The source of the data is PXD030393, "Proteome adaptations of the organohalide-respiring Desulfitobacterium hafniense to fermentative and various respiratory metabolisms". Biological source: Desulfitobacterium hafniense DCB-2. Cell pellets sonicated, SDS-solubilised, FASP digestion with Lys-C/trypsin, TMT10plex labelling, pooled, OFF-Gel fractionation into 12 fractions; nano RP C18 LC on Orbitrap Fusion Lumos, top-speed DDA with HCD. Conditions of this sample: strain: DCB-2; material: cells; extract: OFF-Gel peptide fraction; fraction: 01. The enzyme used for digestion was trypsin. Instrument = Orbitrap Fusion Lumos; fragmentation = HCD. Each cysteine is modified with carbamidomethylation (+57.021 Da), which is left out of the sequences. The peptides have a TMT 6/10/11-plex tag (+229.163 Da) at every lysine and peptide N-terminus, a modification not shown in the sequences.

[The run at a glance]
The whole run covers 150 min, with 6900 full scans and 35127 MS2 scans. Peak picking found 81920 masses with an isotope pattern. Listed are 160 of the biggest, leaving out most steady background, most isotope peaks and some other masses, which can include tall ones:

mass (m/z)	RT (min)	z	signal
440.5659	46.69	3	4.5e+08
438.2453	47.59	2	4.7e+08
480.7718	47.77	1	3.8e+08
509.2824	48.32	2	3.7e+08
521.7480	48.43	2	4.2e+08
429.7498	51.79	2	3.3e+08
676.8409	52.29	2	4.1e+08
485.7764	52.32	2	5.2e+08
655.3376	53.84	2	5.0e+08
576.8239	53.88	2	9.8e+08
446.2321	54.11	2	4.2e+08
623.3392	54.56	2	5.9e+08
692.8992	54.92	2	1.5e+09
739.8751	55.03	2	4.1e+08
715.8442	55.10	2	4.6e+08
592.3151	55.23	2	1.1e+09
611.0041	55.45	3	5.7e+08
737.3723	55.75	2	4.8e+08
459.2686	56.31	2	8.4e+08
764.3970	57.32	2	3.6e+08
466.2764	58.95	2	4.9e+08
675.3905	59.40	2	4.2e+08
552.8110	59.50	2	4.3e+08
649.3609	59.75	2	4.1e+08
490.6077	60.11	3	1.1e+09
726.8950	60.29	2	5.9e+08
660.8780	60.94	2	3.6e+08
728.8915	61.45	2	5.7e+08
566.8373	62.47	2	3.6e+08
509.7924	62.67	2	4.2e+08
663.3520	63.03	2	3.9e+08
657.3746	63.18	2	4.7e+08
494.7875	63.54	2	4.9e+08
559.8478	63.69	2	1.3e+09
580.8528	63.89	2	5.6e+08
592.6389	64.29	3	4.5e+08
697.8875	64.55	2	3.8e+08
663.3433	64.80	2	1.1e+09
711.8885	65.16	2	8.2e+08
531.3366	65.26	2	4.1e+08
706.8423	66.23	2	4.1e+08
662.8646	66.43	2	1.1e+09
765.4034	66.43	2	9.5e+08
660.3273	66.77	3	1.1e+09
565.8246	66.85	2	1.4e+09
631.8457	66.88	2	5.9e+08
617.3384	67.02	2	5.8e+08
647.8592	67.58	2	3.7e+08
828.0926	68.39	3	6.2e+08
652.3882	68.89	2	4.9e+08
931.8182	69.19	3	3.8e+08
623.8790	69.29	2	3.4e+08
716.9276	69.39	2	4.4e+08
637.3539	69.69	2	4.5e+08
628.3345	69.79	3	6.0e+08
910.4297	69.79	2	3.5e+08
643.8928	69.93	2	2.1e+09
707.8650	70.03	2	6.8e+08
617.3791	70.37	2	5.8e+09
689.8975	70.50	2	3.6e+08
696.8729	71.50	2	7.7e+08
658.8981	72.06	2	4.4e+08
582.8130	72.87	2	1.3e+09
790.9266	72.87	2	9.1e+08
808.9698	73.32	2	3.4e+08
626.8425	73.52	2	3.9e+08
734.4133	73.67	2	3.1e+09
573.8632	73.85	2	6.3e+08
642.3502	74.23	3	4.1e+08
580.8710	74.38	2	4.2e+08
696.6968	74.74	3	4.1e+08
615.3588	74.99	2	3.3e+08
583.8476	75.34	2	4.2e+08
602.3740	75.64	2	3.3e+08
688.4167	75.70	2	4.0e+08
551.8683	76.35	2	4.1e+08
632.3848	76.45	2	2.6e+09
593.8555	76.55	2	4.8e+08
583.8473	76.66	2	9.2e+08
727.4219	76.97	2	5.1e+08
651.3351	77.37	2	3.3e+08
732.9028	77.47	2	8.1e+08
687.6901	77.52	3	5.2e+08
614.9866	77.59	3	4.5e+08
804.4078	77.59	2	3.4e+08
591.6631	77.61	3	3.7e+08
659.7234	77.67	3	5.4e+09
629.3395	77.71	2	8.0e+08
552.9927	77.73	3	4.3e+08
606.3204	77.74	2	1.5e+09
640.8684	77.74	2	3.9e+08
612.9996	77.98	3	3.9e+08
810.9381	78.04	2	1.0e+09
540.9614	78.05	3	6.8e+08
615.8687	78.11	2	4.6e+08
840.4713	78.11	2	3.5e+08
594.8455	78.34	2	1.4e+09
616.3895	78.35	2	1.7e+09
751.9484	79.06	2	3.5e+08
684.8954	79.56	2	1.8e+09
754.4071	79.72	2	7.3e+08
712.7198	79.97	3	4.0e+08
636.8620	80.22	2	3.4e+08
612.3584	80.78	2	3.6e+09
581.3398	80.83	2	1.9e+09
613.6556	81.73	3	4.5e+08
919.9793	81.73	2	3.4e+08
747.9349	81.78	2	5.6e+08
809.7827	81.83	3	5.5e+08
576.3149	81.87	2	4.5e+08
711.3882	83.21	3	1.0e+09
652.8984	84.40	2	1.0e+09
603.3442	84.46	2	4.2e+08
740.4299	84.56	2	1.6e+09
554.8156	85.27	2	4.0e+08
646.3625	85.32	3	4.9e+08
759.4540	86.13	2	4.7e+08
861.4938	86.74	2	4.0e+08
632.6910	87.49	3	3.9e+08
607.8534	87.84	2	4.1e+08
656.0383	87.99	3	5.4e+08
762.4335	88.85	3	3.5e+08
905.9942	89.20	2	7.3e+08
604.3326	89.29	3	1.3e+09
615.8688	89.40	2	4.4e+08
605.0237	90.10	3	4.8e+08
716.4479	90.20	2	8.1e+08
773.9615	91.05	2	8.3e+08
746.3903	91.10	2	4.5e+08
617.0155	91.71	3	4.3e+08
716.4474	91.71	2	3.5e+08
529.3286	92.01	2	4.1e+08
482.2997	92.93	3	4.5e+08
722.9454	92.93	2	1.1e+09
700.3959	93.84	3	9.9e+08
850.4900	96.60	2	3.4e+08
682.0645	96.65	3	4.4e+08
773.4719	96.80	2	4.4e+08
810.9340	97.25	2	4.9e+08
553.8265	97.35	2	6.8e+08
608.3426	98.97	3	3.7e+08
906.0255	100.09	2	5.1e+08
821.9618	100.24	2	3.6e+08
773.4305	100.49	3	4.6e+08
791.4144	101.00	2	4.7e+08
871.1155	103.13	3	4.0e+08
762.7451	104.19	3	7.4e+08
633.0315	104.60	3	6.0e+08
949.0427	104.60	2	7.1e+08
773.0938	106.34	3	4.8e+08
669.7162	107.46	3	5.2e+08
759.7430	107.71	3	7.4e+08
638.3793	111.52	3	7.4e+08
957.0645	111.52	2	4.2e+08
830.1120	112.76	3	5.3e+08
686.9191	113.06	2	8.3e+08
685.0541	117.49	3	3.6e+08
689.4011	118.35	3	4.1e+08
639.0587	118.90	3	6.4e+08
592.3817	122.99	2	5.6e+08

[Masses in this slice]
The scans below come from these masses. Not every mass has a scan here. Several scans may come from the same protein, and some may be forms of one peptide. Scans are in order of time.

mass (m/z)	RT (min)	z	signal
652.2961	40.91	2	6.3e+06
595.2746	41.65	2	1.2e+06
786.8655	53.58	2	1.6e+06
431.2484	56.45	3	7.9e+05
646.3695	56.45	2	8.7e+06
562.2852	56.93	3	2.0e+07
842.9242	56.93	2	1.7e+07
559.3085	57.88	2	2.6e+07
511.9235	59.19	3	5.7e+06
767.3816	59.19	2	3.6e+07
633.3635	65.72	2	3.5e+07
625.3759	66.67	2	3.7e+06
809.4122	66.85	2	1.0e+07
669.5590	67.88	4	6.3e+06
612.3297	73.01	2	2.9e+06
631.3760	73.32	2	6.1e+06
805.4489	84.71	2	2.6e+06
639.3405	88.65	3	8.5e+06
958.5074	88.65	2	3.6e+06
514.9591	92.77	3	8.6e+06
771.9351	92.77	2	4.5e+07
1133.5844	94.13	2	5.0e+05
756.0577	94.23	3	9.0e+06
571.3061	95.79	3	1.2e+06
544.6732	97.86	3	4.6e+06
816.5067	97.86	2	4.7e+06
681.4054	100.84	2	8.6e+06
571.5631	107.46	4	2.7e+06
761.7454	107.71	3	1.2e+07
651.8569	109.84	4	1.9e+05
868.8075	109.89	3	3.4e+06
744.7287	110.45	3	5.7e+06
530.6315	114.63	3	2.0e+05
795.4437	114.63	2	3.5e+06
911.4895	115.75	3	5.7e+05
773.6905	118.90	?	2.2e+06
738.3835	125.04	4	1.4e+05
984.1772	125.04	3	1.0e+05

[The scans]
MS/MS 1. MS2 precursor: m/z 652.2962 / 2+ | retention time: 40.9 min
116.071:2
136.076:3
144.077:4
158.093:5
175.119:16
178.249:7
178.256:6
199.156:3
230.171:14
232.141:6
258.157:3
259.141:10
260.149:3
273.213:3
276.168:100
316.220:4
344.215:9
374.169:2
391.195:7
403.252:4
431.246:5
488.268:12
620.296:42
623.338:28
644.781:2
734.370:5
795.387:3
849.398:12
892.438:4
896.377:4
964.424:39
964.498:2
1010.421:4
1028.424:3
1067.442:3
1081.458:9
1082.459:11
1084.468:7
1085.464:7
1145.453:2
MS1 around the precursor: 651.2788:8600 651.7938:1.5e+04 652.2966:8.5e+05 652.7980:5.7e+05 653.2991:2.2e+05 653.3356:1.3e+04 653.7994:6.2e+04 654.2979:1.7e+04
Assignment: NSGYM[+15.9949]DDTR (confidence 99%)
From: Cysteine-rich domain-containing protein (Dhaf_3259, B8G1M5)
Peaks accounted for: imm Y at 136.08; y1-NH3 at 158.09; y1 at 175.12; whole tag at 230.17; y2-H2O at 258.16; y2-NH3 at 259.14; y2 at 276.17; a1 at 316.22; b1 at 344.22; y3-NH3 at 374.17; y3 at 391.20; a2 at 403.25; b2 at 431.25; b3 at 488.27; prec-CH4SO^2+ at 620.30; b5-CH4SO at 734.37; b6-CH4SO at 849.40; b6-NH3 at 896.38; b7-CH4SO at 964.42; b7-H2O at 1010.42; b7 at 1028.42

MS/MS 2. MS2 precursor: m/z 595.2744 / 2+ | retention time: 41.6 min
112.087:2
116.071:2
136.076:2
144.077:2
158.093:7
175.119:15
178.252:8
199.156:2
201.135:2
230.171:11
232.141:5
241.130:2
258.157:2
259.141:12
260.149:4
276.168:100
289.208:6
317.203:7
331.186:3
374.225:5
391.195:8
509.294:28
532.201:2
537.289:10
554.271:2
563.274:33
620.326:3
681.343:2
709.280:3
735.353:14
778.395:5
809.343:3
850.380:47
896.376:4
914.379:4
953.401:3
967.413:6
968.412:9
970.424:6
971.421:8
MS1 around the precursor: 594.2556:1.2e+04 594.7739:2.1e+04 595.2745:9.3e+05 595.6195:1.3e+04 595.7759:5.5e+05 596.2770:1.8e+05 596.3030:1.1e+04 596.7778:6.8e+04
Relative to scan 1, the neutral mass is about 114.04 Da lighter. The peaks in common include scan 1's y1, y2 and y3. Moved by the same mass: scan 1's b2 to 317.20 (b1 here), b3 to 374.23 (b2 here), b7 to 914.38 (b6 here).
Assignment: SGYM[+15.9949]DDTR (confidence 99%)
From: Cysteine-rich domain-containing protein (Dhaf_3259, B8G1M5)
Peaks accounted for: imm R-NH3 at 112.09; imm Y at 136.08; y1-NH3 at 158.09; y1 at 175.12; whole tag at 230.17; y2-H2O at 258.16; y2-NH3 at 259.14; y2 at 276.17; a1 at 289.21; b1 at 317.20; b2 at 374.23; y3 at 391.20; a3 at 509.29; b3 at 537.29; prec-CH4SO^2+ at 563.27; b4-CH4SO at 620.33; b5-CH4SO at 735.35; y7-CH4SO at 809.34; b6-CH4SO at 850.38; b6-H2O at 896.38; b6 at 914.38

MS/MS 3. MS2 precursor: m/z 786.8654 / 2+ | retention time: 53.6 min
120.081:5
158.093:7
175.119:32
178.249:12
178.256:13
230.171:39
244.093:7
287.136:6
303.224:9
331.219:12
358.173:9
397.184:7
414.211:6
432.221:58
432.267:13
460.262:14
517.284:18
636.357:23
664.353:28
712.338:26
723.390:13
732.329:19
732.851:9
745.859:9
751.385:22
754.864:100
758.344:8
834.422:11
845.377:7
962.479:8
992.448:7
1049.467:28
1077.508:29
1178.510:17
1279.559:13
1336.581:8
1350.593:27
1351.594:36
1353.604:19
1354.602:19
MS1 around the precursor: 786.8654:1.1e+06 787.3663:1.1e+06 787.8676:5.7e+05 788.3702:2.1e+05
Assignment: TEGFSM[+15.9949]QDQER (confidence 99%)
From: von Willebrand factor type A (Dhaf_2041, B8FRU0)
Peaks accounted for: imm F at 120.08; y1-NH3 at 158.09; y1 at 175.12; whole tag at 230.17; y2-NH3 at 287.14; a1 at 303.22; b1 at 331.22; y3-H2O at 414.21; y3 at 432.22; a2 at 432.27; b2 at 460.26; b3 at 517.28; a4 at 636.36; b4 at 664.35; a5 at 723.39; b5 at 751.39; prec-CH4SO^2+ at 754.86; y6-CH4SO at 758.34; b6-CH4SO at 834.42; y7-CH4SO at 845.38; b7-CH4SO at 962.48; y8-CH4SO at 992.45; y9-CH4SO at 1049.47; b8-CH4SO at 1077.51; y10-CH4SO at 1178.51

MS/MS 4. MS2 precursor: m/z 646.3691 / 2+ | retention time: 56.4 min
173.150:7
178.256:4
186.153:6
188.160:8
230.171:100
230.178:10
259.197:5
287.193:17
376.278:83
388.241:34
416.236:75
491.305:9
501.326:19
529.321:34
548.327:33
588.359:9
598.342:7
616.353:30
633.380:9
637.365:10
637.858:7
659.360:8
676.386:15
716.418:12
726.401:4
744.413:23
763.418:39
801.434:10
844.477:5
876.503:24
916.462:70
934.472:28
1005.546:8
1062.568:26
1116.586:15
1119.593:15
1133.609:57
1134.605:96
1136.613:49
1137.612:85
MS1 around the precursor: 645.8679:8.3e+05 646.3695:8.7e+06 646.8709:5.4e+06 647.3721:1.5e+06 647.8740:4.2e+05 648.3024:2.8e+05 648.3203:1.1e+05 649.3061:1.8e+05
Assignment: GELSQGDK (confidence 99%)
From: GntR domain protein (Dhaf_4519, B8FWM2)
Peaks accounted for: whole tag at 230.17; a1 at 259.20; b1 at 287.19; y1 at 376.28; a2 at 388.24; b2 at 416.24; y2 at 491.31; a3 at 501.33; b3 at 529.32; y3 at 548.33; a4 at 588.36; b4-H2O at 598.34; b4 at 616.35; prec-H2O^2+ at 637.37; prec-NH3^2+ at 637.86; y4-NH3 at 659.36; y4 at 676.39; a5 at 716.42; b5-H2O at 726.40; b5 at 744.41; y5 at 763.42; b6 at 801.43; y6 at 876.50; b7 at 916.46; y7 at 1005.55

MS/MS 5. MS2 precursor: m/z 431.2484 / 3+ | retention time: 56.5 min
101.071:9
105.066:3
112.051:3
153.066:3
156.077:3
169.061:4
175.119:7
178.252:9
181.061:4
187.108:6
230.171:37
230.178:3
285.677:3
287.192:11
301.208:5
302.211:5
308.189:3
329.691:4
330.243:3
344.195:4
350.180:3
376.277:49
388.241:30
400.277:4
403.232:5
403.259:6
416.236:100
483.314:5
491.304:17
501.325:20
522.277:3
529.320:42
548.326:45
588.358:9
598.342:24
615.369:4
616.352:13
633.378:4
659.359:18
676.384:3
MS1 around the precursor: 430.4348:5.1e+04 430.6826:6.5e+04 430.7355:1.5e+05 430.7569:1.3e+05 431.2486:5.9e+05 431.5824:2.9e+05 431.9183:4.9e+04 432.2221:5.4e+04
Same neutral mass as scan 4, at another charge and at about the same time. Shared peaks include scan 4's b1, b2, b3, b4, y1, y2, y3 and y4.
Assignment: GELSQGDK (confidence 99%)
From: GntR domain protein (Dhaf_4519, B8FWM2)
Peaks accounted for: imm Q at 101.07; whole tag at 230.17; b1 at 287.19; y4-H2O^2+ at 329.69; y1 at 376.28; a2 at 388.24; b2 at 416.24; y2 at 491.30; a3 at 501.33; b3 at 529.32; y3 at 548.33; a4 at 588.36; b4-H2O at 598.34; b4 at 616.35; y4-NH3 at 659.36; y4 at 676.38

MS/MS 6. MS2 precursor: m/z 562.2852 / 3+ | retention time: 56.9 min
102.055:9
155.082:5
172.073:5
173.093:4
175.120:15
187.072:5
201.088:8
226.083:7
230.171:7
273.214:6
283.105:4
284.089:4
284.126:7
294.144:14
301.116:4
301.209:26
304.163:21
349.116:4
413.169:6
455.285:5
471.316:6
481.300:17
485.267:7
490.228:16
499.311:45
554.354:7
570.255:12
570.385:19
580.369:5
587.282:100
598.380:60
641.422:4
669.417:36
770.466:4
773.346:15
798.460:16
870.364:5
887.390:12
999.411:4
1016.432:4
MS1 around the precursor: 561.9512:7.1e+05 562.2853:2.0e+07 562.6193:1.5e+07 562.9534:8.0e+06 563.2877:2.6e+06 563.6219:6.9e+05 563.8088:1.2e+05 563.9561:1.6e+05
Assignment: APTVAENGEPGEER (confidence 99%)
From: GTPase Obg (obg, B8FUR9)
Peaks accounted for: imm E at 102.06; internal-PG at 155.08; internal-NG at 172.07; internal-AE-CO at 173.09; y1 at 175.12; internal-GE at 187.07; internal-AE at 201.09; whole tag at 230.17; a1 at 273.21; internal-ENG-H2O at 283.11; internal-GEP at 284.13; y5^2+ at 294.14; internal-ENG at 301.12; b1 at 301.21; y2 at 304.16; internal-EPGE at 413.17; a3 at 471.32; b3-H2O at 481.30; y4 at 490.23; b3 at 499.31; y5-NH3 at 570.26; a4 at 570.39; b4-H2O at 580.37; y5 at 587.28; b4 at 598.38; a5 at 641.42; b5 at 669.42; a6 at 770.47; y7 at 773.35; b6 at 798.46; y8-NH3 at 870.36; y8 at 887.39; y9-NH3 at 999.41; y9 at 1016.43

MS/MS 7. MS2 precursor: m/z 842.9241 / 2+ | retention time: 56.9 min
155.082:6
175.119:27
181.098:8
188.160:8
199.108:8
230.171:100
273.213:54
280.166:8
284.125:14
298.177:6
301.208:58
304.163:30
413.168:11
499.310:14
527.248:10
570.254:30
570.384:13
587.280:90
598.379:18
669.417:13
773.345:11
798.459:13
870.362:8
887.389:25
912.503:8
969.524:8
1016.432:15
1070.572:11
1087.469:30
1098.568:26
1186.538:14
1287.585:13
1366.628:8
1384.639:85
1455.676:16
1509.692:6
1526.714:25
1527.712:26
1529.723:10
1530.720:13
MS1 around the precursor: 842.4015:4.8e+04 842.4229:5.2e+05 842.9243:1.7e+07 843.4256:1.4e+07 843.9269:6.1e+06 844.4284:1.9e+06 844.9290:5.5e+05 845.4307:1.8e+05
Same neutral mass as scan 6, at another charge and at about the same time. Recurring here: that scan's b5, b6, y1, y2, y5, y7, y8 and y9.
Assignment: APTVAENGEPGEER (confidence 99%)
From: GTPase Obg (obg, B8FUR9)
Peaks accounted for: internal-PG at 155.08; y1 at 175.12; internal-PT-H2O at 181.10; internal-PT at 199.11; whole tag at 230.17; a1 at 273.21; internal-PTV-H2O at 280.17; internal-GEP at 284.13; internal-PTV at 298.18; b1 at 301.21; y2 at 304.16; internal-EPGE at 413.17; b3 at 499.31; y5-NH3 at 570.25; a4 at 570.38; y5 at 587.28; b4 at 598.38; b5 at 669.42; y7 at 773.35; b6 at 798.46; y8-NH3 at 870.36; y8 at 887.39; b7 at 912.50; b8 at 969.52; y9 at 1016.43; a9 at 1070.57; y10 at 1087.47; b9 at 1098.57; y11 at 1186.54; y12 at 1287.59; y13-H2O at 1366.63; y13 at 1384.64

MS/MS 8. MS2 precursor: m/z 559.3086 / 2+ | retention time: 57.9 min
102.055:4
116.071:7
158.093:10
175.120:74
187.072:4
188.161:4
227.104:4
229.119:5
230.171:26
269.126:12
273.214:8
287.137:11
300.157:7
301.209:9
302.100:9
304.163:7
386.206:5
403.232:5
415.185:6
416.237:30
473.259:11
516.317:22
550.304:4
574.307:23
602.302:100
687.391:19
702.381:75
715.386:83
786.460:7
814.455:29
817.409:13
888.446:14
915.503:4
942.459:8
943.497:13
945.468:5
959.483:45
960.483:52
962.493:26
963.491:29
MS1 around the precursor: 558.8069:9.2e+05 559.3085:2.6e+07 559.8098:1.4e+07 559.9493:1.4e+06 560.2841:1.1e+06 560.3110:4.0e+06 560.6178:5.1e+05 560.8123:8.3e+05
Assignment: ADGELVER (confidence 99%)
From: Probable nicotinate-nucleotide pyrophosphorylase [carboxylating] (Dhaf_0158, B8FZE3)
Peaks accounted for: imm E at 102.06; y1-NH3 at 158.09; y1 at 175.12; internal-GE at 187.07; internal-VE at 229.12; whole tag at 230.17; a1 at 273.21; y2-NH3 at 287.14; internal-GEL at 300.16; b1 at 301.21; internal-DGE at 302.10; y2 at 304.16; y3-NH3 at 386.21; y3 at 403.23; internal-DGEL at 415.19; b2 at 416.24; b3 at 473.26; y4 at 516.32; prec-H2O^2+ at 550.30; a4 at 574.31; b4 at 602.30; a5 at 687.39; y6 at 702.38; b5 at 715.39; a6 at 786.46; b6 at 814.46; y7 at 817.41; a7 at 915.50; b7 at 943.50

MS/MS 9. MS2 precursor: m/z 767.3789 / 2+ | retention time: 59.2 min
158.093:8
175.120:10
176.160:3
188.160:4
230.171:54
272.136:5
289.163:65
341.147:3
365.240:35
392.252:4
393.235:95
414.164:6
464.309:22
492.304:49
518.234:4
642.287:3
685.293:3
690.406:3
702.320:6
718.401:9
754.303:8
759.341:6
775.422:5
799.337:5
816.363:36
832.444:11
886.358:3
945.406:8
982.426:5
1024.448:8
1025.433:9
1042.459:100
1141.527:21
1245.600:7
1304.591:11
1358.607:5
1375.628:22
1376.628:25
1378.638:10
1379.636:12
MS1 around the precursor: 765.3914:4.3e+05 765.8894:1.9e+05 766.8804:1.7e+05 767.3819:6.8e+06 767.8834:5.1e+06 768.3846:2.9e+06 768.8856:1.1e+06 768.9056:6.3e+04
Assignment: YVPEGGPSGGDGGR (confidence 99%)
From: GTPase Obg (obg, B8FUR9)
Peaks accounted for: y1-NH3 at 158.09; y1 at 175.12; whole tag at 230.17; y3-NH3 at 272.14; y3 at 289.16; internal-PEGG at 341.15; a1 at 365.24; b1 at 393.24; internal-PSGGD at 414.16; a2 at 464.31; b2 at 492.30; y6 at 518.23; y8-NH3 at 685.29; a4 at 690.41; y8 at 702.32; b4 at 718.40; y9 at 759.34; b5 at 775.42; y10-NH3 at 799.34; y10 at 816.36; b6 at 832.44; y11 at 945.41; y12-H2O at 1024.45; y12-NH3 at 1025.43; y12 at 1042.46; y13 at 1141.53; b11 at 1245.60

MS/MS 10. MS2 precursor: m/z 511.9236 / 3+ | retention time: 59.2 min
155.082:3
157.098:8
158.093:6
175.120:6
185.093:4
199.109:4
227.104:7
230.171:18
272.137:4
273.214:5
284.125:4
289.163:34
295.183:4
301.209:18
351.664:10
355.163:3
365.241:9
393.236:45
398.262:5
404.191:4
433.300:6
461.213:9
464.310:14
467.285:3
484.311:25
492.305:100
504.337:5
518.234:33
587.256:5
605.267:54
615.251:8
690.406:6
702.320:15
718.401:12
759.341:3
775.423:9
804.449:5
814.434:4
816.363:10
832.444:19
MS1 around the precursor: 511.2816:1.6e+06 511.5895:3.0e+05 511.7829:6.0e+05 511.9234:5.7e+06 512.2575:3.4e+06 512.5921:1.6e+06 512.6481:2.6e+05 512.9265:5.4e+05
Same neutral mass as scan 9, in a different charge state and at about the same time. Recurring here: scan 9's b5, b6, y1, y3, y6, y8, y9 and y10.
Assignment: YVPEGGPSGGDGGR (confidence 99%)
From: GTPase Obg (obg, B8FUR9)
Peaks accounted for: internal-GP at 155.08; internal-PS-CO at 157.10; y1-NH3 at 158.09; y1 at 175.12; internal-PS at 185.09; internal-PE-CO at 199.11; internal-PE at 227.10; whole tag at 230.17; y3-NH3 at 272.14; internal-PEG at 284.13; y3 at 289.16; y8^2+ at 351.66; a1 at 365.24; b1 at 393.24; y4 at 404.19; y5 at 461.21; a2 at 464.31; b2 at 492.31; y6 at 518.23; y7-H2O at 587.26; y7 at 605.27; a4 at 690.41; y8 at 702.32; b4 at 718.40; y9 at 759.34; b5 at 775.42; a6 at 804.45; b6-H2O at 814.43; y10 at 816.36; b6 at 832.44

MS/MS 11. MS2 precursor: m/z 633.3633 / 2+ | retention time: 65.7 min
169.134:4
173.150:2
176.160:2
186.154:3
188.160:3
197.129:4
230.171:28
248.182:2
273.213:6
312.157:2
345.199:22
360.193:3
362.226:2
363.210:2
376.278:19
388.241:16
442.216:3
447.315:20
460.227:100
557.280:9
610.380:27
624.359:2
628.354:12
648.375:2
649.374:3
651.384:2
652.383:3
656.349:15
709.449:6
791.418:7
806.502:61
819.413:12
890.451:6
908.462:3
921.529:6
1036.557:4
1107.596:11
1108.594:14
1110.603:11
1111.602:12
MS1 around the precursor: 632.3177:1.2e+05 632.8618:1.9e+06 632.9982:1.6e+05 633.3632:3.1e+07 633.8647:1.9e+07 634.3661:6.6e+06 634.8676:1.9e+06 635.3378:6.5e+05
Assignment: DDPVYAK (confidence 99%)
From: Cysteine-rich domain-containing protein (Dhaf_3259, B8G1M5)
Peaks accounted for: internal-PV-CO at 169.13; internal-PV at 197.13; whole tag at 230.17; internal-DPV at 312.16; b1 at 345.20; internal-PVY at 360.19; y1 at 376.28; b2-H2O at 442.22; y2 at 447.32; b2 at 460.23; b3 at 557.28; y3 at 610.38; prec-H2O^2+ at 624.36; a4 at 628.35; b4 at 656.35; y4 at 709.45; a5 at 791.42; y5 at 806.50; b5 at 819.41; b6 at 890.45; y6 at 921.53

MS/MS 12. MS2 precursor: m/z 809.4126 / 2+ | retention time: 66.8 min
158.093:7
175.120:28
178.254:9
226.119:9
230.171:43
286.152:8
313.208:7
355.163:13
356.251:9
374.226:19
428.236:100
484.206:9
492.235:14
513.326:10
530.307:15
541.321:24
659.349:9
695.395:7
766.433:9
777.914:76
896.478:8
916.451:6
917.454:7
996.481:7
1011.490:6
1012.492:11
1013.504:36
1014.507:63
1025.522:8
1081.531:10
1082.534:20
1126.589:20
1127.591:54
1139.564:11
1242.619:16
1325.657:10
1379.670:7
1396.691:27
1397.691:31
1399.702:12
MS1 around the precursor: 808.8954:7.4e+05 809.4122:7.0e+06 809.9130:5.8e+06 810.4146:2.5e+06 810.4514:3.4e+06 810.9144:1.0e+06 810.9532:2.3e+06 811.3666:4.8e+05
Assignment: M[+15.9949]DIPGAEENLQR (confidence 99%)
From: GTPase Obg (obg, B8FUR9)
Peaks accounted for: y1-NH3 at 158.09; y1 at 175.12; whole tag at 230.17; y2-NH3 at 286.15; b2-CH4SO at 428.24; b2 at 492.24; y4 at 530.31; b3-CH4SO at 541.32; y5 at 659.35; b5-CH4SO at 695.40; b6-CH4SO at 766.43; y8 at 916.45; y8 M+1 at 917.45; y9-NH3 at 996.48; y9 at 1013.50; y10 at 1126.59

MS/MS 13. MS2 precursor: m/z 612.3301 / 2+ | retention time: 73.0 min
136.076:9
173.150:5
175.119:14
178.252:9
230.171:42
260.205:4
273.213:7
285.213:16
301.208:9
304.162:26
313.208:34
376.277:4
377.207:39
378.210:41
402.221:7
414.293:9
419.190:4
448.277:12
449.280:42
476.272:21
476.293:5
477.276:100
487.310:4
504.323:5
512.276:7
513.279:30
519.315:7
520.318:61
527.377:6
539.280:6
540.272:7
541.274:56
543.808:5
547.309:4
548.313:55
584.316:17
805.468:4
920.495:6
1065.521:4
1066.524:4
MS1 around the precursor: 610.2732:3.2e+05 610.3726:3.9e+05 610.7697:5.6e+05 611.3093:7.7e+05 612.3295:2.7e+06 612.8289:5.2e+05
Assignment: ALLYDDER (confidence 90%)
From: Restriction modification system DNA specificity domain protein (Dhaf_3953, B8FSH8)
Peaks accounted for: imm Y at 136.08; y1 at 175.12; whole tag at 230.17; a1 at 273.21; b1 at 301.21; y2 at 304.16; b2 at 414.29; y3 at 419.19; b3 at 527.38; b5 at 805.47; b6 at 920.50

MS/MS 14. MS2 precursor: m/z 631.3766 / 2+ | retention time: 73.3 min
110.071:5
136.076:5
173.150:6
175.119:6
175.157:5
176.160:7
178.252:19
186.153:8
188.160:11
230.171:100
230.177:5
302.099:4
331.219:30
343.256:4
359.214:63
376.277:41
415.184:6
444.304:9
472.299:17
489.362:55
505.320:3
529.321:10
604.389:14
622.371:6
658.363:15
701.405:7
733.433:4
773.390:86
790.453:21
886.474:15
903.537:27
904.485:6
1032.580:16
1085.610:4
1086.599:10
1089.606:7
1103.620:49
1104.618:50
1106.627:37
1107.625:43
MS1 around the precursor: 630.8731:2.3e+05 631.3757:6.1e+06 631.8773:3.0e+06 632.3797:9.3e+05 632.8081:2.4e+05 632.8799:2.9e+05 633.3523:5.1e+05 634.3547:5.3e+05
Assignment: ELGEDIK (confidence 99%)
From: Restriction modification system DNA specificity domain protein (Dhaf_3953, B8FSH8)
Peaks accounted for: whole tag at 230.17; internal-GED at 302.10; a1 at 331.22; b1 at 359.21; y1 at 376.28; internal-LGED at 415.18; a2 at 444.30; b2 at 472.30; y2 at 489.36; b3 at 529.32; y3 at 604.39; prec-H2O^2+ at 622.37; b4 at 658.36; y4 at 733.43; b5 at 773.39; y5 at 790.45; b6 at 886.47; y6 at 903.54

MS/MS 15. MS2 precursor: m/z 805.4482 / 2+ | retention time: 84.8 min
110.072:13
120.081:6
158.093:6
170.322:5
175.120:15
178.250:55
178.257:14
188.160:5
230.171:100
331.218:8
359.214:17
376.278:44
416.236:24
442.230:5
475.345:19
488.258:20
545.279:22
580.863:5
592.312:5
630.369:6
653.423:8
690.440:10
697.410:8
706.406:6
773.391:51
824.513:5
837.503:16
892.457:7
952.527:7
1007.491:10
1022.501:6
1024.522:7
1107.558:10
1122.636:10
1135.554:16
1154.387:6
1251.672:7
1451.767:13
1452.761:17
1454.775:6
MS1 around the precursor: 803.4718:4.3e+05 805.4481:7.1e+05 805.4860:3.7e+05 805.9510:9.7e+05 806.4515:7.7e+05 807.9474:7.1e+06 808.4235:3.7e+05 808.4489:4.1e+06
Assignment: EEGLDFSQVK (confidence 99%)
From: Glucosamine-6-phosphate deaminase (Dhaf_1549, B8FP74)
Peaks accounted for: imm F at 120.08; whole tag at 230.17; a1 at 331.22; b1 at 359.21; y1 at 376.28; y2 at 475.35; b2 at 488.26; b3 at 545.28; y4 at 690.44; b5 at 773.39; y5 at 837.50; y6 at 952.53; b7 at 1007.49; a8 at 1107.56; y8 at 1122.64; b8 at 1135.55; y9 at 1251.67

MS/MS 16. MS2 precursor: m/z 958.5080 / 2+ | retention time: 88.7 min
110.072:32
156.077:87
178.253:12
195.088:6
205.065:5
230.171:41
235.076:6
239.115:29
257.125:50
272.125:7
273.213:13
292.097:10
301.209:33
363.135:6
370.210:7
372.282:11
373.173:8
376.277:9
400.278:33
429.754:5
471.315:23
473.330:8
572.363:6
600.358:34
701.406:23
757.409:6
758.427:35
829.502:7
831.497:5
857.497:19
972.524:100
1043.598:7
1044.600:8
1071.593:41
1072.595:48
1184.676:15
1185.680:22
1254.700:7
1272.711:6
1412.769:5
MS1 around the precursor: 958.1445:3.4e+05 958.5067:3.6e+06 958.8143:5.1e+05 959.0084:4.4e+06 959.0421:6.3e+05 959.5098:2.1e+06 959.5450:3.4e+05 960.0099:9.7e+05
Assignment: AVAETGVDVISM[+15.9949]GAITH (confidence 99%)
From: Probable nicotinate-nucleotide pyrophosphorylase [carboxylating] (Dhaf_0158, B8FZE3)
Peaks accounted for: imm H at 110.07; y1 at 156.08; internal-M[+15.9949]G at 205.07; whole tag at 230.17; internal-SM[+15.9949] at 235.08; y2-H2O at 239.12; y2 at 257.13; internal-GVD at 272.13; a1 at 273.21; internal-SM[+15.9949]G at 292.10; b1 at 301.21; internal-SM[+15.9949]GA at 363.14; y3 at 370.21; a2 at 372.28; internal-TGVD at 373.17; b2 at 400.28; b3 at 471.32; a4 at 572.36; b4 at 600.36; b5 at 701.41; b6 at 758.43; a7 at 829.50; b7 at 857.50; b8 at 972.52; a9 at 1043.60; a9 M+1 at 1044.60; b9 at 1071.59; b9 M+1 at 1072.60; b10 at 1184.68

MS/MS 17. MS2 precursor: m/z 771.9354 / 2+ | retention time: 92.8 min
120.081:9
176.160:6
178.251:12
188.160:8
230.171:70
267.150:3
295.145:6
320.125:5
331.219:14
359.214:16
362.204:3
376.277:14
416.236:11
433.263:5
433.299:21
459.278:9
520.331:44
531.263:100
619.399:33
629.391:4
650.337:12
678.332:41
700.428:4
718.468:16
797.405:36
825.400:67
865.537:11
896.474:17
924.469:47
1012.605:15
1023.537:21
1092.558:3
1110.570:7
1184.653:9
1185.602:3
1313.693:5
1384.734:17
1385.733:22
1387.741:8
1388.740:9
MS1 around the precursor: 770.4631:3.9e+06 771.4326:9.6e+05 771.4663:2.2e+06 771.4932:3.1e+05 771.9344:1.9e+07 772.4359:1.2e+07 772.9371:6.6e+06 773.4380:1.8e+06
Assignment: EGDFFVVSGK (confidence 99%)
From: GTPase Obg (obg, B8FUR9)
Peaks accounted for: imm F at 120.08; whole tag at 230.17; internal-FF-CO at 267.15; internal-FF at 295.15; internal-GDF at 320.13; a1 at 331.22; b1 at 359.21; y1 at 376.28; b2 at 416.24; y2 at 433.30; y3 at 520.33; b3 at 531.26; y4 at 619.40; a4 at 650.34; b4 at 678.33; y5 at 718.47; a5 at 797.41; b5 at 825.40; y6 at 865.54; a6 at 896.47; b6 at 924.47; y7 at 1012.61; b7 at 1023.54; b8-H2O at 1092.56; b8 at 1110.57; y9 at 1184.65

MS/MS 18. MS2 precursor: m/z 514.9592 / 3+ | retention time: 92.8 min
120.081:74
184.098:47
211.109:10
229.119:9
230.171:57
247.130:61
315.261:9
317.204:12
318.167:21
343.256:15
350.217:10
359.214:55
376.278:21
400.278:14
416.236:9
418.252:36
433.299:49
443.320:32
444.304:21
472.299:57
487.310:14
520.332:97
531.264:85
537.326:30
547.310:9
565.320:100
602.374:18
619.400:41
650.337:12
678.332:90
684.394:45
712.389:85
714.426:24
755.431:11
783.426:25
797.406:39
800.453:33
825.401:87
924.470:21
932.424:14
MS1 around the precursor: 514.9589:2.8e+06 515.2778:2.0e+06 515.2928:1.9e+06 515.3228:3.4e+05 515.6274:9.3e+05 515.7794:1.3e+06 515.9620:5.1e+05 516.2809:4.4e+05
The same neutral mass as scan 17, in a different charge state and at about the same time. The peaks in common include that scan's b3, b4, b5, b6, y1, y2, y3 and y4.
Assignment: EGDFFVVSGK (confidence 99%)
From: GTPase Obg (obg, B8FUR9)
Peaks accounted for: imm F at 120.08; whole tag at 230.17; b1 at 359.21; y1 at 376.28; b2 at 416.24; y2 at 433.30; y3 at 520.33; b3 at 531.26; y4-NH3 at 602.37; y4 at 619.40; a4 at 650.34; b4 at 678.33; a5 at 797.41; b5 at 825.40; b6 at 924.47

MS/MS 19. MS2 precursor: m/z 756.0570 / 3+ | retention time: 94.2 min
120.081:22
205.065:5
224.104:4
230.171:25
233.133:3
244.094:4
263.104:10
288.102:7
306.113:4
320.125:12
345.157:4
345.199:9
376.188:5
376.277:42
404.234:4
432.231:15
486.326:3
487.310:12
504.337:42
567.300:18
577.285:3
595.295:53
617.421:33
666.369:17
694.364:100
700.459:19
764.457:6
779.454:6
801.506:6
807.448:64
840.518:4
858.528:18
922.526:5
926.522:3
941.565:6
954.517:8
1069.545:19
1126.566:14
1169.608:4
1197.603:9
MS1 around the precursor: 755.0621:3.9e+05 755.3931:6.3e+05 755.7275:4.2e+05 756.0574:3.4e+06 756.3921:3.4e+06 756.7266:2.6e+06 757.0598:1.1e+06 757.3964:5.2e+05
Assignment: DSYVIFDGAM[+15.9949]GTM[+15.9949]LQK (confidence 99%)
From: Homocysteine S-methyltransferase (Dhaf_0839, B8FX16)
Peaks accounted for: imm F at 120.08; internal-M[+15.9949]G at 205.07; whole tag at 230.17; internal-DGA at 244.09; internal-FD at 263.10; internal-M[+15.9949]GT-H2O at 288.10; internal-M[+15.9949]GT at 306.11; internal-FDG at 320.13; b1 at 345.20; internal-IFD at 376.19; y1 at 376.28; a2 at 404.23; b2 at 432.23; y2-H2O at 486.33; y2-NH3 at 487.31; y2 at 504.34; a3 at 567.30; b3-H2O at 577.29; b3 at 595.30; y3 at 617.42; a4 at 666.37; b4 at 694.36; y4-CH4SO at 700.46; y4 at 764.46; a5 at 779.45; y5-CH4SO at 801.51; b5 at 807.45; y6-CH4SO at 858.53; y6 at 922.53; a6 at 926.52; b6 at 954.52; b7 at 1069.55; b8 at 1126.57; a9 at 1169.61; b9 at 1197.60

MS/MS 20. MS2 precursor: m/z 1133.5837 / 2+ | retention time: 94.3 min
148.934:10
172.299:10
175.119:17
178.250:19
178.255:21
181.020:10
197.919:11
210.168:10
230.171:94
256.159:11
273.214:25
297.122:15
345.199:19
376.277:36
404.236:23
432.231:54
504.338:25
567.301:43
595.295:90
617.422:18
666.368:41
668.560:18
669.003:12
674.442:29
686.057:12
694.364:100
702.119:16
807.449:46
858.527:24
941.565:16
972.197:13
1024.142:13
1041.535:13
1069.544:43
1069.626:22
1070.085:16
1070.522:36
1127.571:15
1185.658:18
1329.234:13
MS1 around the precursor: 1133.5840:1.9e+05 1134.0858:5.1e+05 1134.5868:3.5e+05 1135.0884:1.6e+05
The same neutral mass as scan 19, in a different charge state and at about the same time. Shared peaks include scan 19's b2, b3, b4, b5, b7, y1, y2 and y3.
Assignment: DSYVIFDGAM[+15.9949]GTM[+15.9949]LQK (confidence 95%)
From: Homocysteine S-methyltransferase (Dhaf_0839, B8FX16)
Peaks accounted for: whole tag at 230.17; b1 at 345.20; y1 at 376.28; a2 at 404.24; b2 at 432.23; y2 at 504.34; a3 at 567.30; b3 at 595.30; y3 at 617.42; a4 at 666.37; b4 at 694.36; b5 at 807.45; y6-CH4SO at 858.53; b7 at 1069.54

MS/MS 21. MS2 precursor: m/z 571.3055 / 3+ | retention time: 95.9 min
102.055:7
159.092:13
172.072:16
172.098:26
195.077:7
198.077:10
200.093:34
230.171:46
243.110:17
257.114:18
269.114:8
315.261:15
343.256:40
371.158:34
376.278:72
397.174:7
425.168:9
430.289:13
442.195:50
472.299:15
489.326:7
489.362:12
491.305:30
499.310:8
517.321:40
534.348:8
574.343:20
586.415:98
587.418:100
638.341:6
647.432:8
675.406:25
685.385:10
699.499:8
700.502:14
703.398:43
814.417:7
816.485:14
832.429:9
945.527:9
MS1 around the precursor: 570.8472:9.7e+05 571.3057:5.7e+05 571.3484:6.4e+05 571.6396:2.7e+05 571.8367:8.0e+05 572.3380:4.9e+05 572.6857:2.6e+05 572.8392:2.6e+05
Assignment: LSSWLEEM[+15.9949]DK (confidence 99%)
From: Peptidase U32 (Dhaf_3558, B8FQB5)
Peaks accounted for: imm E at 102.06; imm W at 159.09; whole tag at 230.17; a1 at 315.26; b1 at 343.26; y1 at 376.28; b2 at 430.29; a3 at 489.33; y2 at 491.31; b3-H2O at 499.31; b3 at 517.32; y3-CH4SO at 574.34; y3 at 638.34; a4 at 675.41; b4-H2O at 685.39; b4 at 703.40; b5 at 816.49; y5-CH4SO at 832.43; b6 at 945.53

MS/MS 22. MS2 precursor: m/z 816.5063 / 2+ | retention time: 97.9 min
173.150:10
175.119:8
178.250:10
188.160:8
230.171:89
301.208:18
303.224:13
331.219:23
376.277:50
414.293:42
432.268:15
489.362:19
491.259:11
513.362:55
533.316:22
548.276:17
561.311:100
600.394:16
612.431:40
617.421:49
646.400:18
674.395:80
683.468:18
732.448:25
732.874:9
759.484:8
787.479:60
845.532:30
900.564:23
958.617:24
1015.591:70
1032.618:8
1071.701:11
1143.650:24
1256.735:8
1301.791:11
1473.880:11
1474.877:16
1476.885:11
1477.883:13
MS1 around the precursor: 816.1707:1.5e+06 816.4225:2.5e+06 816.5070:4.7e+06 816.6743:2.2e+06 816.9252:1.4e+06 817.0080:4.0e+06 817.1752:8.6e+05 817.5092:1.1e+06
Assignment: TTEIILDQIK (confidence 99%)
From: GntR domain protein (Dhaf_4519, B8FWM2)
Peaks accounted for: whole tag at 230.17; a1 at 303.22; b1 at 331.22; y1 at 376.28; b2 at 432.27; y2 at 489.36; a3 at 533.32; b3 at 561.31; y3-NH3 at 600.39; y3 at 617.42; a4 at 646.40; b4 at 674.40; y4 at 732.45; a5 at 759.48; b5 at 787.48; y5 at 845.53; b6 at 900.56; y6 at 958.62; b7 at 1015.59; y7 at 1071.70; b8 at 1143.65; b9 at 1256.74; y9 at 1301.79

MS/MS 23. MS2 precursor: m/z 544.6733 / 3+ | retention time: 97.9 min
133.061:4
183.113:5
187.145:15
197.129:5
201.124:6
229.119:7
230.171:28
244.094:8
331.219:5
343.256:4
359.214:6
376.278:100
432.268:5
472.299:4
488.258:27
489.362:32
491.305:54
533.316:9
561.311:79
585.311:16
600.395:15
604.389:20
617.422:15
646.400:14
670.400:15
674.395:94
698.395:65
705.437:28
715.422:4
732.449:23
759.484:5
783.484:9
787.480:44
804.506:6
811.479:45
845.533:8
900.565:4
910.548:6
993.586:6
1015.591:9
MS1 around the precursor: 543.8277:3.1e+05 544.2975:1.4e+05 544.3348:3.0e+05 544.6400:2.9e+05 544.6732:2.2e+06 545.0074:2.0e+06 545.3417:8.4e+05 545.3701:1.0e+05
The same neutral mass as scan 22, at another charge and at about the same time. The peaks in common include scan 22's b5, b6, b7, y1, y2, y3, y4 and y5.
Assignment: TTEIILDQIK (confidence 99%)
From: GntR domain protein (Dhaf_4519, B8FWM2)
Peaks accounted for: internal-LD-CO at 201.12; internal-LD at 229.12; whole tag at 230.17; internal-DQ at 244.09; b1 at 331.22; y1 at 376.28; b2 at 432.27; y2 at 489.36; a3 at 533.32; b3 at 561.31; y3-NH3 at 600.40; y3 at 617.42; a4 at 646.40; b4 at 674.40; y4-NH3 at 715.42; y4 at 732.45; a5 at 759.48; b5 at 787.48; y5 at 845.53; b6 at 900.57; b7 at 1015.59

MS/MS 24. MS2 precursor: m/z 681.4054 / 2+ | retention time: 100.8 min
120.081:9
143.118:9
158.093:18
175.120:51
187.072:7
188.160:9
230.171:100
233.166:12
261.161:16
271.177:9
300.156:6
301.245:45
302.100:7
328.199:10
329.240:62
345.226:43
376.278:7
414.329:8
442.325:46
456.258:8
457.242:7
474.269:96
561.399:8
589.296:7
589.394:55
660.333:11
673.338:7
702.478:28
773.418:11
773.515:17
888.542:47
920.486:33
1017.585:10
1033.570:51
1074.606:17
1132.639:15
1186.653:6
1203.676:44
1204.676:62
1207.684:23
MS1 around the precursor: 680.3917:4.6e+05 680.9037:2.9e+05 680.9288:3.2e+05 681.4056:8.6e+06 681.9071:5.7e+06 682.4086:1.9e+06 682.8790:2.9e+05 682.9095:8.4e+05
Assignment: VIFIADEGLR (confidence 99%)
From: GTPase Obg (obg, B8FUR9)
Peaks accounted for: imm F at 120.08; y1-NH3 at 158.09; y1 at 175.12; internal-AD at 187.07; whole tag at 230.17; internal-IF-CO at 233.17; internal-IF at 261.16; y2-NH3 at 271.18; internal-IAD at 300.16; a1 at 301.25; internal-DEG at 302.10; y3-NH3 at 328.20; b1 at 329.24; y3 at 345.23; a2 at 414.33; b2 at 442.33; y4-H2O at 456.26; y4-NH3 at 457.24; y4 at 474.27; a3 at 561.40; y5 at 589.30; b3 at 589.39; y6 at 660.33; b4 at 702.48; y7 at 773.42; b5 at 773.52; b6 at 888.54; y8 at 920.49; b7 at 1017.59; y9 at 1033.57; b8 at 1074.61

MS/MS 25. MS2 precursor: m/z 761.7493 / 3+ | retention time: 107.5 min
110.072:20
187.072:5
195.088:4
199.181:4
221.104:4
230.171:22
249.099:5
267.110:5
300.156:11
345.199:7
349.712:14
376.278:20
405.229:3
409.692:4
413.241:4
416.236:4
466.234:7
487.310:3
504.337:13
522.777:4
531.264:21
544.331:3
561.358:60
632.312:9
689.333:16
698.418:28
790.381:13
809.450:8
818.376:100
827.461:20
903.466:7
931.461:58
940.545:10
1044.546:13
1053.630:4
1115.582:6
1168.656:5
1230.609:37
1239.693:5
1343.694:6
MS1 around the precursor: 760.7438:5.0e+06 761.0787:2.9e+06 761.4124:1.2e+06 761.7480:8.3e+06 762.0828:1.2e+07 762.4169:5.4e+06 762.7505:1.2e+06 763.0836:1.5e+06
Assignment: DADTGEILADLIEHGQK (confidence 99%)
From: GTPase Obg (obg, B8FUR9)
Peaks accounted for: imm H at 110.07; internal-AD at 187.07; internal-HG at 195.09; whole tag at 230.17; internal-EH-H2O at 249.10; internal-EH at 267.11; internal-GEI at 300.16; b1 at 345.20; y4^2+ at 349.71; y1 at 376.28; y5-H2O^2+ at 405.23; internal-GEIL at 413.24; b2 at 416.24; y2-NH3 at 487.31; y2 at 504.34; b3 at 531.26; y3-NH3 at 544.33; y3 at 561.36; b4 at 632.31; b5 at 689.33; y4 at 698.42; a6 at 790.38; y5-H2O at 809.45; b6 at 818.38; y5 at 827.46; a7 at 903.47; b7 at 931.46; y6 at 940.55; b8 at 1044.55; y7 at 1053.63; b9 at 1115.58; y8 at 1168.66; b10 at 1230.61; y9 at 1239.69; b11 at 1343.69

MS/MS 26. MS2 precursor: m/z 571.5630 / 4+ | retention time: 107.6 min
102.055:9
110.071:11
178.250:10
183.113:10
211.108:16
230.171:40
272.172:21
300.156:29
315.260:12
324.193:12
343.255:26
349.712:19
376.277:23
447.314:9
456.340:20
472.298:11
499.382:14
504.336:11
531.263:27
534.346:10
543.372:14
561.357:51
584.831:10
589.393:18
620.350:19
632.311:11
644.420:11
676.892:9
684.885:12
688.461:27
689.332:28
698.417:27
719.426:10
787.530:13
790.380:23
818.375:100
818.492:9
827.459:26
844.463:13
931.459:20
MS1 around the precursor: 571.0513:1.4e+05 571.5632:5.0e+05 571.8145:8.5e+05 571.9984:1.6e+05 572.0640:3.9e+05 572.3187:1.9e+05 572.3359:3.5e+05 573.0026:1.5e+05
Same neutral mass as scan 25, at another charge and at about the same time. Shared peaks include that scan's b6, b7, y1, y2, y3, y4, y4^2+ and y5.
Assignment: DADTGEILADLIEHGQK (confidence 99%)
From: GTPase Obg (obg, B8FUR9)
Peaks accounted for: imm E at 102.06; imm H at 110.07; whole tag at 230.17; internal-GEI at 300.16; y4^2+ at 349.71; y1 at 376.28; y2 at 504.34; b3 at 531.26; y3 at 561.36; y8^2+ at 584.83; y9^2+ at 620.35; b4 at 632.31; y10^2+ at 676.89; b5 at 689.33; y4 at 698.42; a6 at 790.38; b6 at 818.38; y5 at 827.46; b7 at 931.46

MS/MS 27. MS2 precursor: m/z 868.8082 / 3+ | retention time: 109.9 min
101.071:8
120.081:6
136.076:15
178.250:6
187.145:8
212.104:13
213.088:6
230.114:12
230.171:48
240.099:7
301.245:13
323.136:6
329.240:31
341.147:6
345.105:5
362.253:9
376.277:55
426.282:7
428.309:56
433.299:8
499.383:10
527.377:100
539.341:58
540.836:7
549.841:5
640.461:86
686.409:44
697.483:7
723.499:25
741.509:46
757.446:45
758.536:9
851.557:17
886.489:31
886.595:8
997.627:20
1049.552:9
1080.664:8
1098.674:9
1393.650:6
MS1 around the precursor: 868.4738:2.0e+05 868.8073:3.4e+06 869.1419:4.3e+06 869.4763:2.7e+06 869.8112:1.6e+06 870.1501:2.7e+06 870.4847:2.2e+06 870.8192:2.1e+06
Assignment: VVVLTQQTLDDNYEAFYK (confidence 99%)
From: Glucosamine-6-phosphate deaminase (Dhaf_1549, B8FP74)
Peaks accounted for: imm Q at 101.07; imm F at 120.08; imm Y at 136.08; internal-TQ-H2O at 212.10; internal-TQ at 230.11; whole tag at 230.17; a1 at 301.25; b1 at 329.24; internal-DDN at 345.11; y1 at 376.28; b2 at 428.31; a3 at 499.38; b3 at 527.38; y2 at 539.34; b4 at 640.46; y3 at 686.41; b5-H2O at 723.50; b5 at 741.51; y4 at 757.45; b6-H2O at 851.56; y5 at 886.49; b7 at 997.63; y6 at 1049.55; b8-H2O at 1080.66; b8 at 1098.67; y9 at 1393.65

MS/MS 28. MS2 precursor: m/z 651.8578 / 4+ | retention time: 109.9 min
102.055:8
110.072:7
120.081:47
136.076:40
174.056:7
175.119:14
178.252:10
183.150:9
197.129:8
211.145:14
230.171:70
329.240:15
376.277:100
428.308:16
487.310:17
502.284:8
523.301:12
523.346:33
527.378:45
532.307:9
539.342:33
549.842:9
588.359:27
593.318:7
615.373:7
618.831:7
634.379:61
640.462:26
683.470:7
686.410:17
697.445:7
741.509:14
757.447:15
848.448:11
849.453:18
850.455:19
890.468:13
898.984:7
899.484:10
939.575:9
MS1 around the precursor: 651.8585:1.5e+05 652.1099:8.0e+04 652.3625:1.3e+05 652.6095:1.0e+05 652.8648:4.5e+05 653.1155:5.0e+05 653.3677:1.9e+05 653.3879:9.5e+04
Same neutral mass as scan 27, in a different charge state and at about the same time. Shared peaks include scan 27's b2, b3, b4, b5, y1, y2, y3 and y4.
Assignment: VVVLTQQTLDDNYEAFYK (confidence 99%)
From: Glucosamine-6-phosphate deaminase (Dhaf_1549, B8FP74)
Peaks accounted for: imm E at 102.06; imm F at 120.08; imm Y at 136.08; whole tag at 230.17; b1 at 329.24; y1 at 376.28; b2 at 428.31; b3 at 527.38; y2 at 539.34; b4 at 640.46; y3 at 686.41; b5 at 741.51; y4 at 757.45

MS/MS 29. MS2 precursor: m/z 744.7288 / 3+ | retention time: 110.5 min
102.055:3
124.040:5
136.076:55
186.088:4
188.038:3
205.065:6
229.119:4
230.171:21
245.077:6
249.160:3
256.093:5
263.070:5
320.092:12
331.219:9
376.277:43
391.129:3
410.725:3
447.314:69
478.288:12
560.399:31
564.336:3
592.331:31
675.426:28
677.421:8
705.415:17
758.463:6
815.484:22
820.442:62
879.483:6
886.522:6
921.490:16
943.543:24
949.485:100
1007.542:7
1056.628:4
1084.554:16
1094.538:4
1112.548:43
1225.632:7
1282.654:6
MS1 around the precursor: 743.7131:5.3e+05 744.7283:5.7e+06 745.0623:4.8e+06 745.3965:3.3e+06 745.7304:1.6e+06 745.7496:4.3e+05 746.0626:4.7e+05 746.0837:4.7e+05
Assignment: TFNLDEYLGAGM[+15.9949]DLAK (confidence 99%)
From: Glucosamine-6-phosphate deaminase (Dhaf_1549, B8FP74)
Peaks accounted for: imm E at 102.06; imm Y at 136.08; internal-GAG at 186.09; internal-GM[+15.9949] at 205.07; internal-LD at 229.12; whole tag at 230.17; internal-DE at 245.08; internal-M[+15.9949]D at 263.07; internal-GM[+15.9949]D at 320.09; b1 at 331.22; y1 at 376.28; internal-AGM[+15.9949]D at 391.13; y2 at 447.31; b2 at 478.29; y3 at 560.40; a3 at 564.34; b3 at 592.33; y4 at 675.43; a4 at 677.42; b4 at 705.42; y5-CH4SO at 758.46; y6-CH4SO at 815.48; b5 at 820.44; y6 at 879.48; y7-CH4SO at 886.52; a6 at 921.49; y8-CH4SO at 943.54; b6 at 949.49; y8 at 1007.54; y9-CH4SO at 1056.63; a7 at 1084.55; b7-H2O at 1094.54; b7 at 1112.55; b8 at 1225.63; b9 at 1282.65

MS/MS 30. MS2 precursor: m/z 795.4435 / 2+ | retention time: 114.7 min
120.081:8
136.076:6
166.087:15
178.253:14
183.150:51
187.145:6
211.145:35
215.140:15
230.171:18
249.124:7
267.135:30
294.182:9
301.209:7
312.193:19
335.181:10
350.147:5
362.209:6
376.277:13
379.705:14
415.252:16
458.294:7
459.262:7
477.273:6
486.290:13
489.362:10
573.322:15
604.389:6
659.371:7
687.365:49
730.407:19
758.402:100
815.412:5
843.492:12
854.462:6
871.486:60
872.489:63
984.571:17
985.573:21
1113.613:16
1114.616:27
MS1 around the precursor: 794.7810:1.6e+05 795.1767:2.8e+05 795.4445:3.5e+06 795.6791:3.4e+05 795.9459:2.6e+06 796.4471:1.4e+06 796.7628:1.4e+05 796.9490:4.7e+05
Assignment: ANASNAIIEPLTF (confidence 99%)
From: GntR domain protein (Dhaf_4519, B8FWM2)
Peaks accounted for: imm F at 120.08; y1 at 166.09; internal-PL-CO at 183.15; internal-LT-CO at 187.15; internal-PL at 211.15; internal-LT at 215.14; whole tag at 230.17; y2-H2O at 249.12; y2 at 267.14; internal-PLT-H2O at 294.18; b1 at 301.21; internal-PLT at 312.19; y3-H2O at 362.21; b2 at 415.25; a3 at 458.29; y4-H2O at 459.26; y4 at 477.27; b3 at 486.29; b4 at 573.32; a5 at 659.37; b5 at 687.37; a6 at 730.41; b6 at 758.40; a7 at 843.49; b7-NH3 at 854.46; b7 at 871.49; b7 M+1 at 872.49; b8 at 984.57; b8 M+1 at 985.57; b9 at 1113.61

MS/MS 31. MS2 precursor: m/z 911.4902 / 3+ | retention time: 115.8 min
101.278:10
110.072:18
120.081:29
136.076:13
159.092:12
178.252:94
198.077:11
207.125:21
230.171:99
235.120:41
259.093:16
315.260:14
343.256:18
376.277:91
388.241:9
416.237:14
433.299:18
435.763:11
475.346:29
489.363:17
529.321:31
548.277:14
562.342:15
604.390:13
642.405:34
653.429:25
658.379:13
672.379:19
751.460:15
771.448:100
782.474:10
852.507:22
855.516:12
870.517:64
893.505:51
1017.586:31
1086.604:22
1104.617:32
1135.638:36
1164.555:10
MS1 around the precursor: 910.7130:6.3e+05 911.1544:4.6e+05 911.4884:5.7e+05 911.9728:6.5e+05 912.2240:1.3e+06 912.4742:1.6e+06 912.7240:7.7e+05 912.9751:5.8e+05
Assignment: GELIEVFSPHEEPWTFEVK via the M+1 peak (confidence 99%)
From: Peptidase U32 (Dhaf_3558, B8FQB5)
Peaks accounted for: imm H at 110.07; imm F at 120.08; imm W at 159.09; internal-PH-CO at 207.13; whole tag at 230.17; internal-PH at 235.12; internal-EE at 259.09; y1 at 376.28; a2 at 388.24; b2 at 416.24; y2 at 475.35; b3 at 529.32; y3 at 604.39; b4 at 642.41; y4 at 751.46; b5 at 771.45; y5 at 852.51; b6 at 870.52; b7 at 1017.59; b8-H2O at 1086.60; b8 at 1104.62; y7 at 1135.64

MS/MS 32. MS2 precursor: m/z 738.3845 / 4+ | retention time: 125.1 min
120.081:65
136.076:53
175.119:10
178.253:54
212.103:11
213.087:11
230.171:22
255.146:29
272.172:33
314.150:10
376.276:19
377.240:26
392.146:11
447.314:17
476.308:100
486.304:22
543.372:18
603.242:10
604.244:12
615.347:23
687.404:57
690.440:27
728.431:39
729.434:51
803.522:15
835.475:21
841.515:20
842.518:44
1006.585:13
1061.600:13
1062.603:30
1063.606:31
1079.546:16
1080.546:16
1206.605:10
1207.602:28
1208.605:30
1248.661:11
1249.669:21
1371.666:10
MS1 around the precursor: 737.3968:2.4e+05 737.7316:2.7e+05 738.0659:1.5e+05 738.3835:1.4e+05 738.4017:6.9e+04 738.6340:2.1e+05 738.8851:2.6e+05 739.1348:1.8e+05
Assignment: ISLFITCLGDTM[+15.9949]FPDLGETM[+15.9949]AK (confidence 90%)
From: Cysteine-rich domain-containing protein (Dhaf_3259, B8G1M5)
Peaks accounted for: imm F at 120.08; whole tag at 230.17; y1 at 376.28; y2 at 447.31; b3 at 543.37; b4 at 690.44; b5 at 803.52

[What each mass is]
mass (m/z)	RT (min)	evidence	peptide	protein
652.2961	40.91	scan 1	NSGYM[+15.9949]DDTR	Cysteine-rich domain-containing protein (B8G1M5)
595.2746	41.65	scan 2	SGYM[+15.9949]DDTR	Cysteine-rich domain-containing protein (B8G1M5)
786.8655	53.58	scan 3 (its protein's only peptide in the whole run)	TEGFSM[+15.9949]QDQER	von Willebrand factor type A (B8FRU0) (rests on one peptide)
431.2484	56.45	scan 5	GELSQGDK	GntR domain protein (B8FWM2)
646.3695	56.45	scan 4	GELSQGDK	GntR domain protein (B8FWM2)
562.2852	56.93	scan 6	APTVAENGEPGEER	obg
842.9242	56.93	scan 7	APTVAENGEPGEER	obg
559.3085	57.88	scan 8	ADGELVER	Probable nicotinate-nucleotide pyrophosphorylase [carboxylating] (B8FZE3)
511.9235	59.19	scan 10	YVPEGGPSGGDGGR	obg
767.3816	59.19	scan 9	YVPEGGPSGGDGGR	obg
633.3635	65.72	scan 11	DDPVYAK	Cysteine-rich domain-containing protein (B8G1M5)
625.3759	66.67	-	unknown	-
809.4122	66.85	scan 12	M[+15.9949]DIPGAEENLQR	obg
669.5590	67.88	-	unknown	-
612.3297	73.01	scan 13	ALLYDDER	Restriction modification system DNA specificity domain protein (B8FSH8)
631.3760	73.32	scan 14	ELGEDIK	Restriction modification system DNA specificity domain protein (B8FSH8)
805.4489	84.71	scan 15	EEGLDFSQVK	Glucosamine-6-phosphate deaminase (B8FP74)
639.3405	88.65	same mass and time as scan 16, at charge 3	AVAETGVDVISM[+15.9949]GAITH	Probable nicotinate-nucleotide pyrophosphorylase [carboxylating] (B8FZE3)
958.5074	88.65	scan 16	AVAETGVDVISM[+15.9949]GAITH	Probable nicotinate-nucleotide pyrophosphorylase [carboxylating] (B8FZE3)
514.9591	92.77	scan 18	EGDFFVVSGK	obg
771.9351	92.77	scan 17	EGDFFVVSGK	obg
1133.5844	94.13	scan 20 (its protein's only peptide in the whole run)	DSYVIFDGAM[+15.9949]GTM[+15.9949]LQK	Homocysteine S-methyltransferase (B8FX16) (rests on one peptide)
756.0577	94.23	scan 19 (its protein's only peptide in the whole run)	DSYVIFDGAM[+15.9949]GTM[+15.9949]LQK	Homocysteine S-methyltransferase (B8FX16) (rests on one peptide)
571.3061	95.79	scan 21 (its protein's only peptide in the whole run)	LSSWLEEM[+15.9949]DK	Peptidase U32 (B8FQB5) (rests on one peptide)
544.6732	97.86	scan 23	TTEIILDQIK	GntR domain protein (B8FWM2)
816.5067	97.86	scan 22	TTEIILDQIK	GntR domain protein (B8FWM2)
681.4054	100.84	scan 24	VIFIADEGLR	obg
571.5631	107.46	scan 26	DADTGEILADLIEHGQK	obg
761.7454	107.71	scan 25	DADTGEILADLIEHGQK	obg
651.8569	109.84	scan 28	VVVLTQQTLDDNYEAFYK	Glucosamine-6-phosphate deaminase (B8FP74)
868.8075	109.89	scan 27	VVVLTQQTLDDNYEAFYK	Glucosamine-6-phosphate deaminase (B8FP74)
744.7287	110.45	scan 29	TFNLDEYLGAGM[+15.9949]DLAK	Glucosamine-6-phosphate deaminase (B8FP74)
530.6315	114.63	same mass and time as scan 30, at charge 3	ANASNAIIEPLTF	GntR domain protein (B8FWM2)
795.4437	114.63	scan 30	ANASNAIIEPLTF	GntR domain protein (B8FWM2)
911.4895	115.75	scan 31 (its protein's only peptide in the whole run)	GELIEVFSPHEEPWTFEVK via the M+1 peak	Peptidase U32 (B8FQB5) (rests on one peptide)
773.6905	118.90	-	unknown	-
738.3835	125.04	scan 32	ISLFITCLGDTM[+15.9949]FPDLGETM[+15.9949]AK	Cysteine-rich domain-containing protein (B8G1M5)
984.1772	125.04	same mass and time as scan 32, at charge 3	ISLFITCLGDTM[+15.9949]FPDLGETM[+15.9949]AK	Cysteine-rich domain-containing protein (B8G1M5)

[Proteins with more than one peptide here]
- Scans 1, 2, 11 and 32: 4 peptides of Cysteine-rich domain-containing protein (Dhaf_3259, B8G1M5). These scans cover residues 3-24, 48-56 and 93-99 of its 240 residues.
- Scans 4, 5, 22, 23 and 30: 3 peptides of GntR domain protein (Dhaf_4519, B8FWM2). These scans cover residues 11-20, 26-33 and 76-88 of its 240 residues.
- Scans 6, 7, 9, 10, 12, 17, 18, 24, 25 and 26: 6 peptides of GTPase Obg (obg, B8FUR9). These scans cover residues 27-40, 44-53, 97-113, 136-149, 284-295 and 360-369 of its 424 residues.
- Scans 8 and 16: 2 peptides of Probable nicotinate-nucleotide pyrophosphorylase [carboxylating] (Dhaf_0158, B8FZE3). These scans cover residues 71-78 and 248-264 of its 294 residues.
- Scans 13 and 14: 2 peptides of Restriction modification system DNA specificity domain protein (Dhaf_3953, B8FSH8). These scans cover residues 24-30 and 117-124 of its 413 residues.
- Scans 15, 27, 28 and 29: 3 peptides of Glucosamine-6-phosphate deaminase (Dhaf_1549, B8FP74). These scans cover residues 53-78 and 160-177 of its 271 residues.
- Scans 21 and 31: 2 peptides of Peptidase U32 (Dhaf_3558, B8FQB5). These scans cover residues 290-299 and 370-388 of its 430 residues.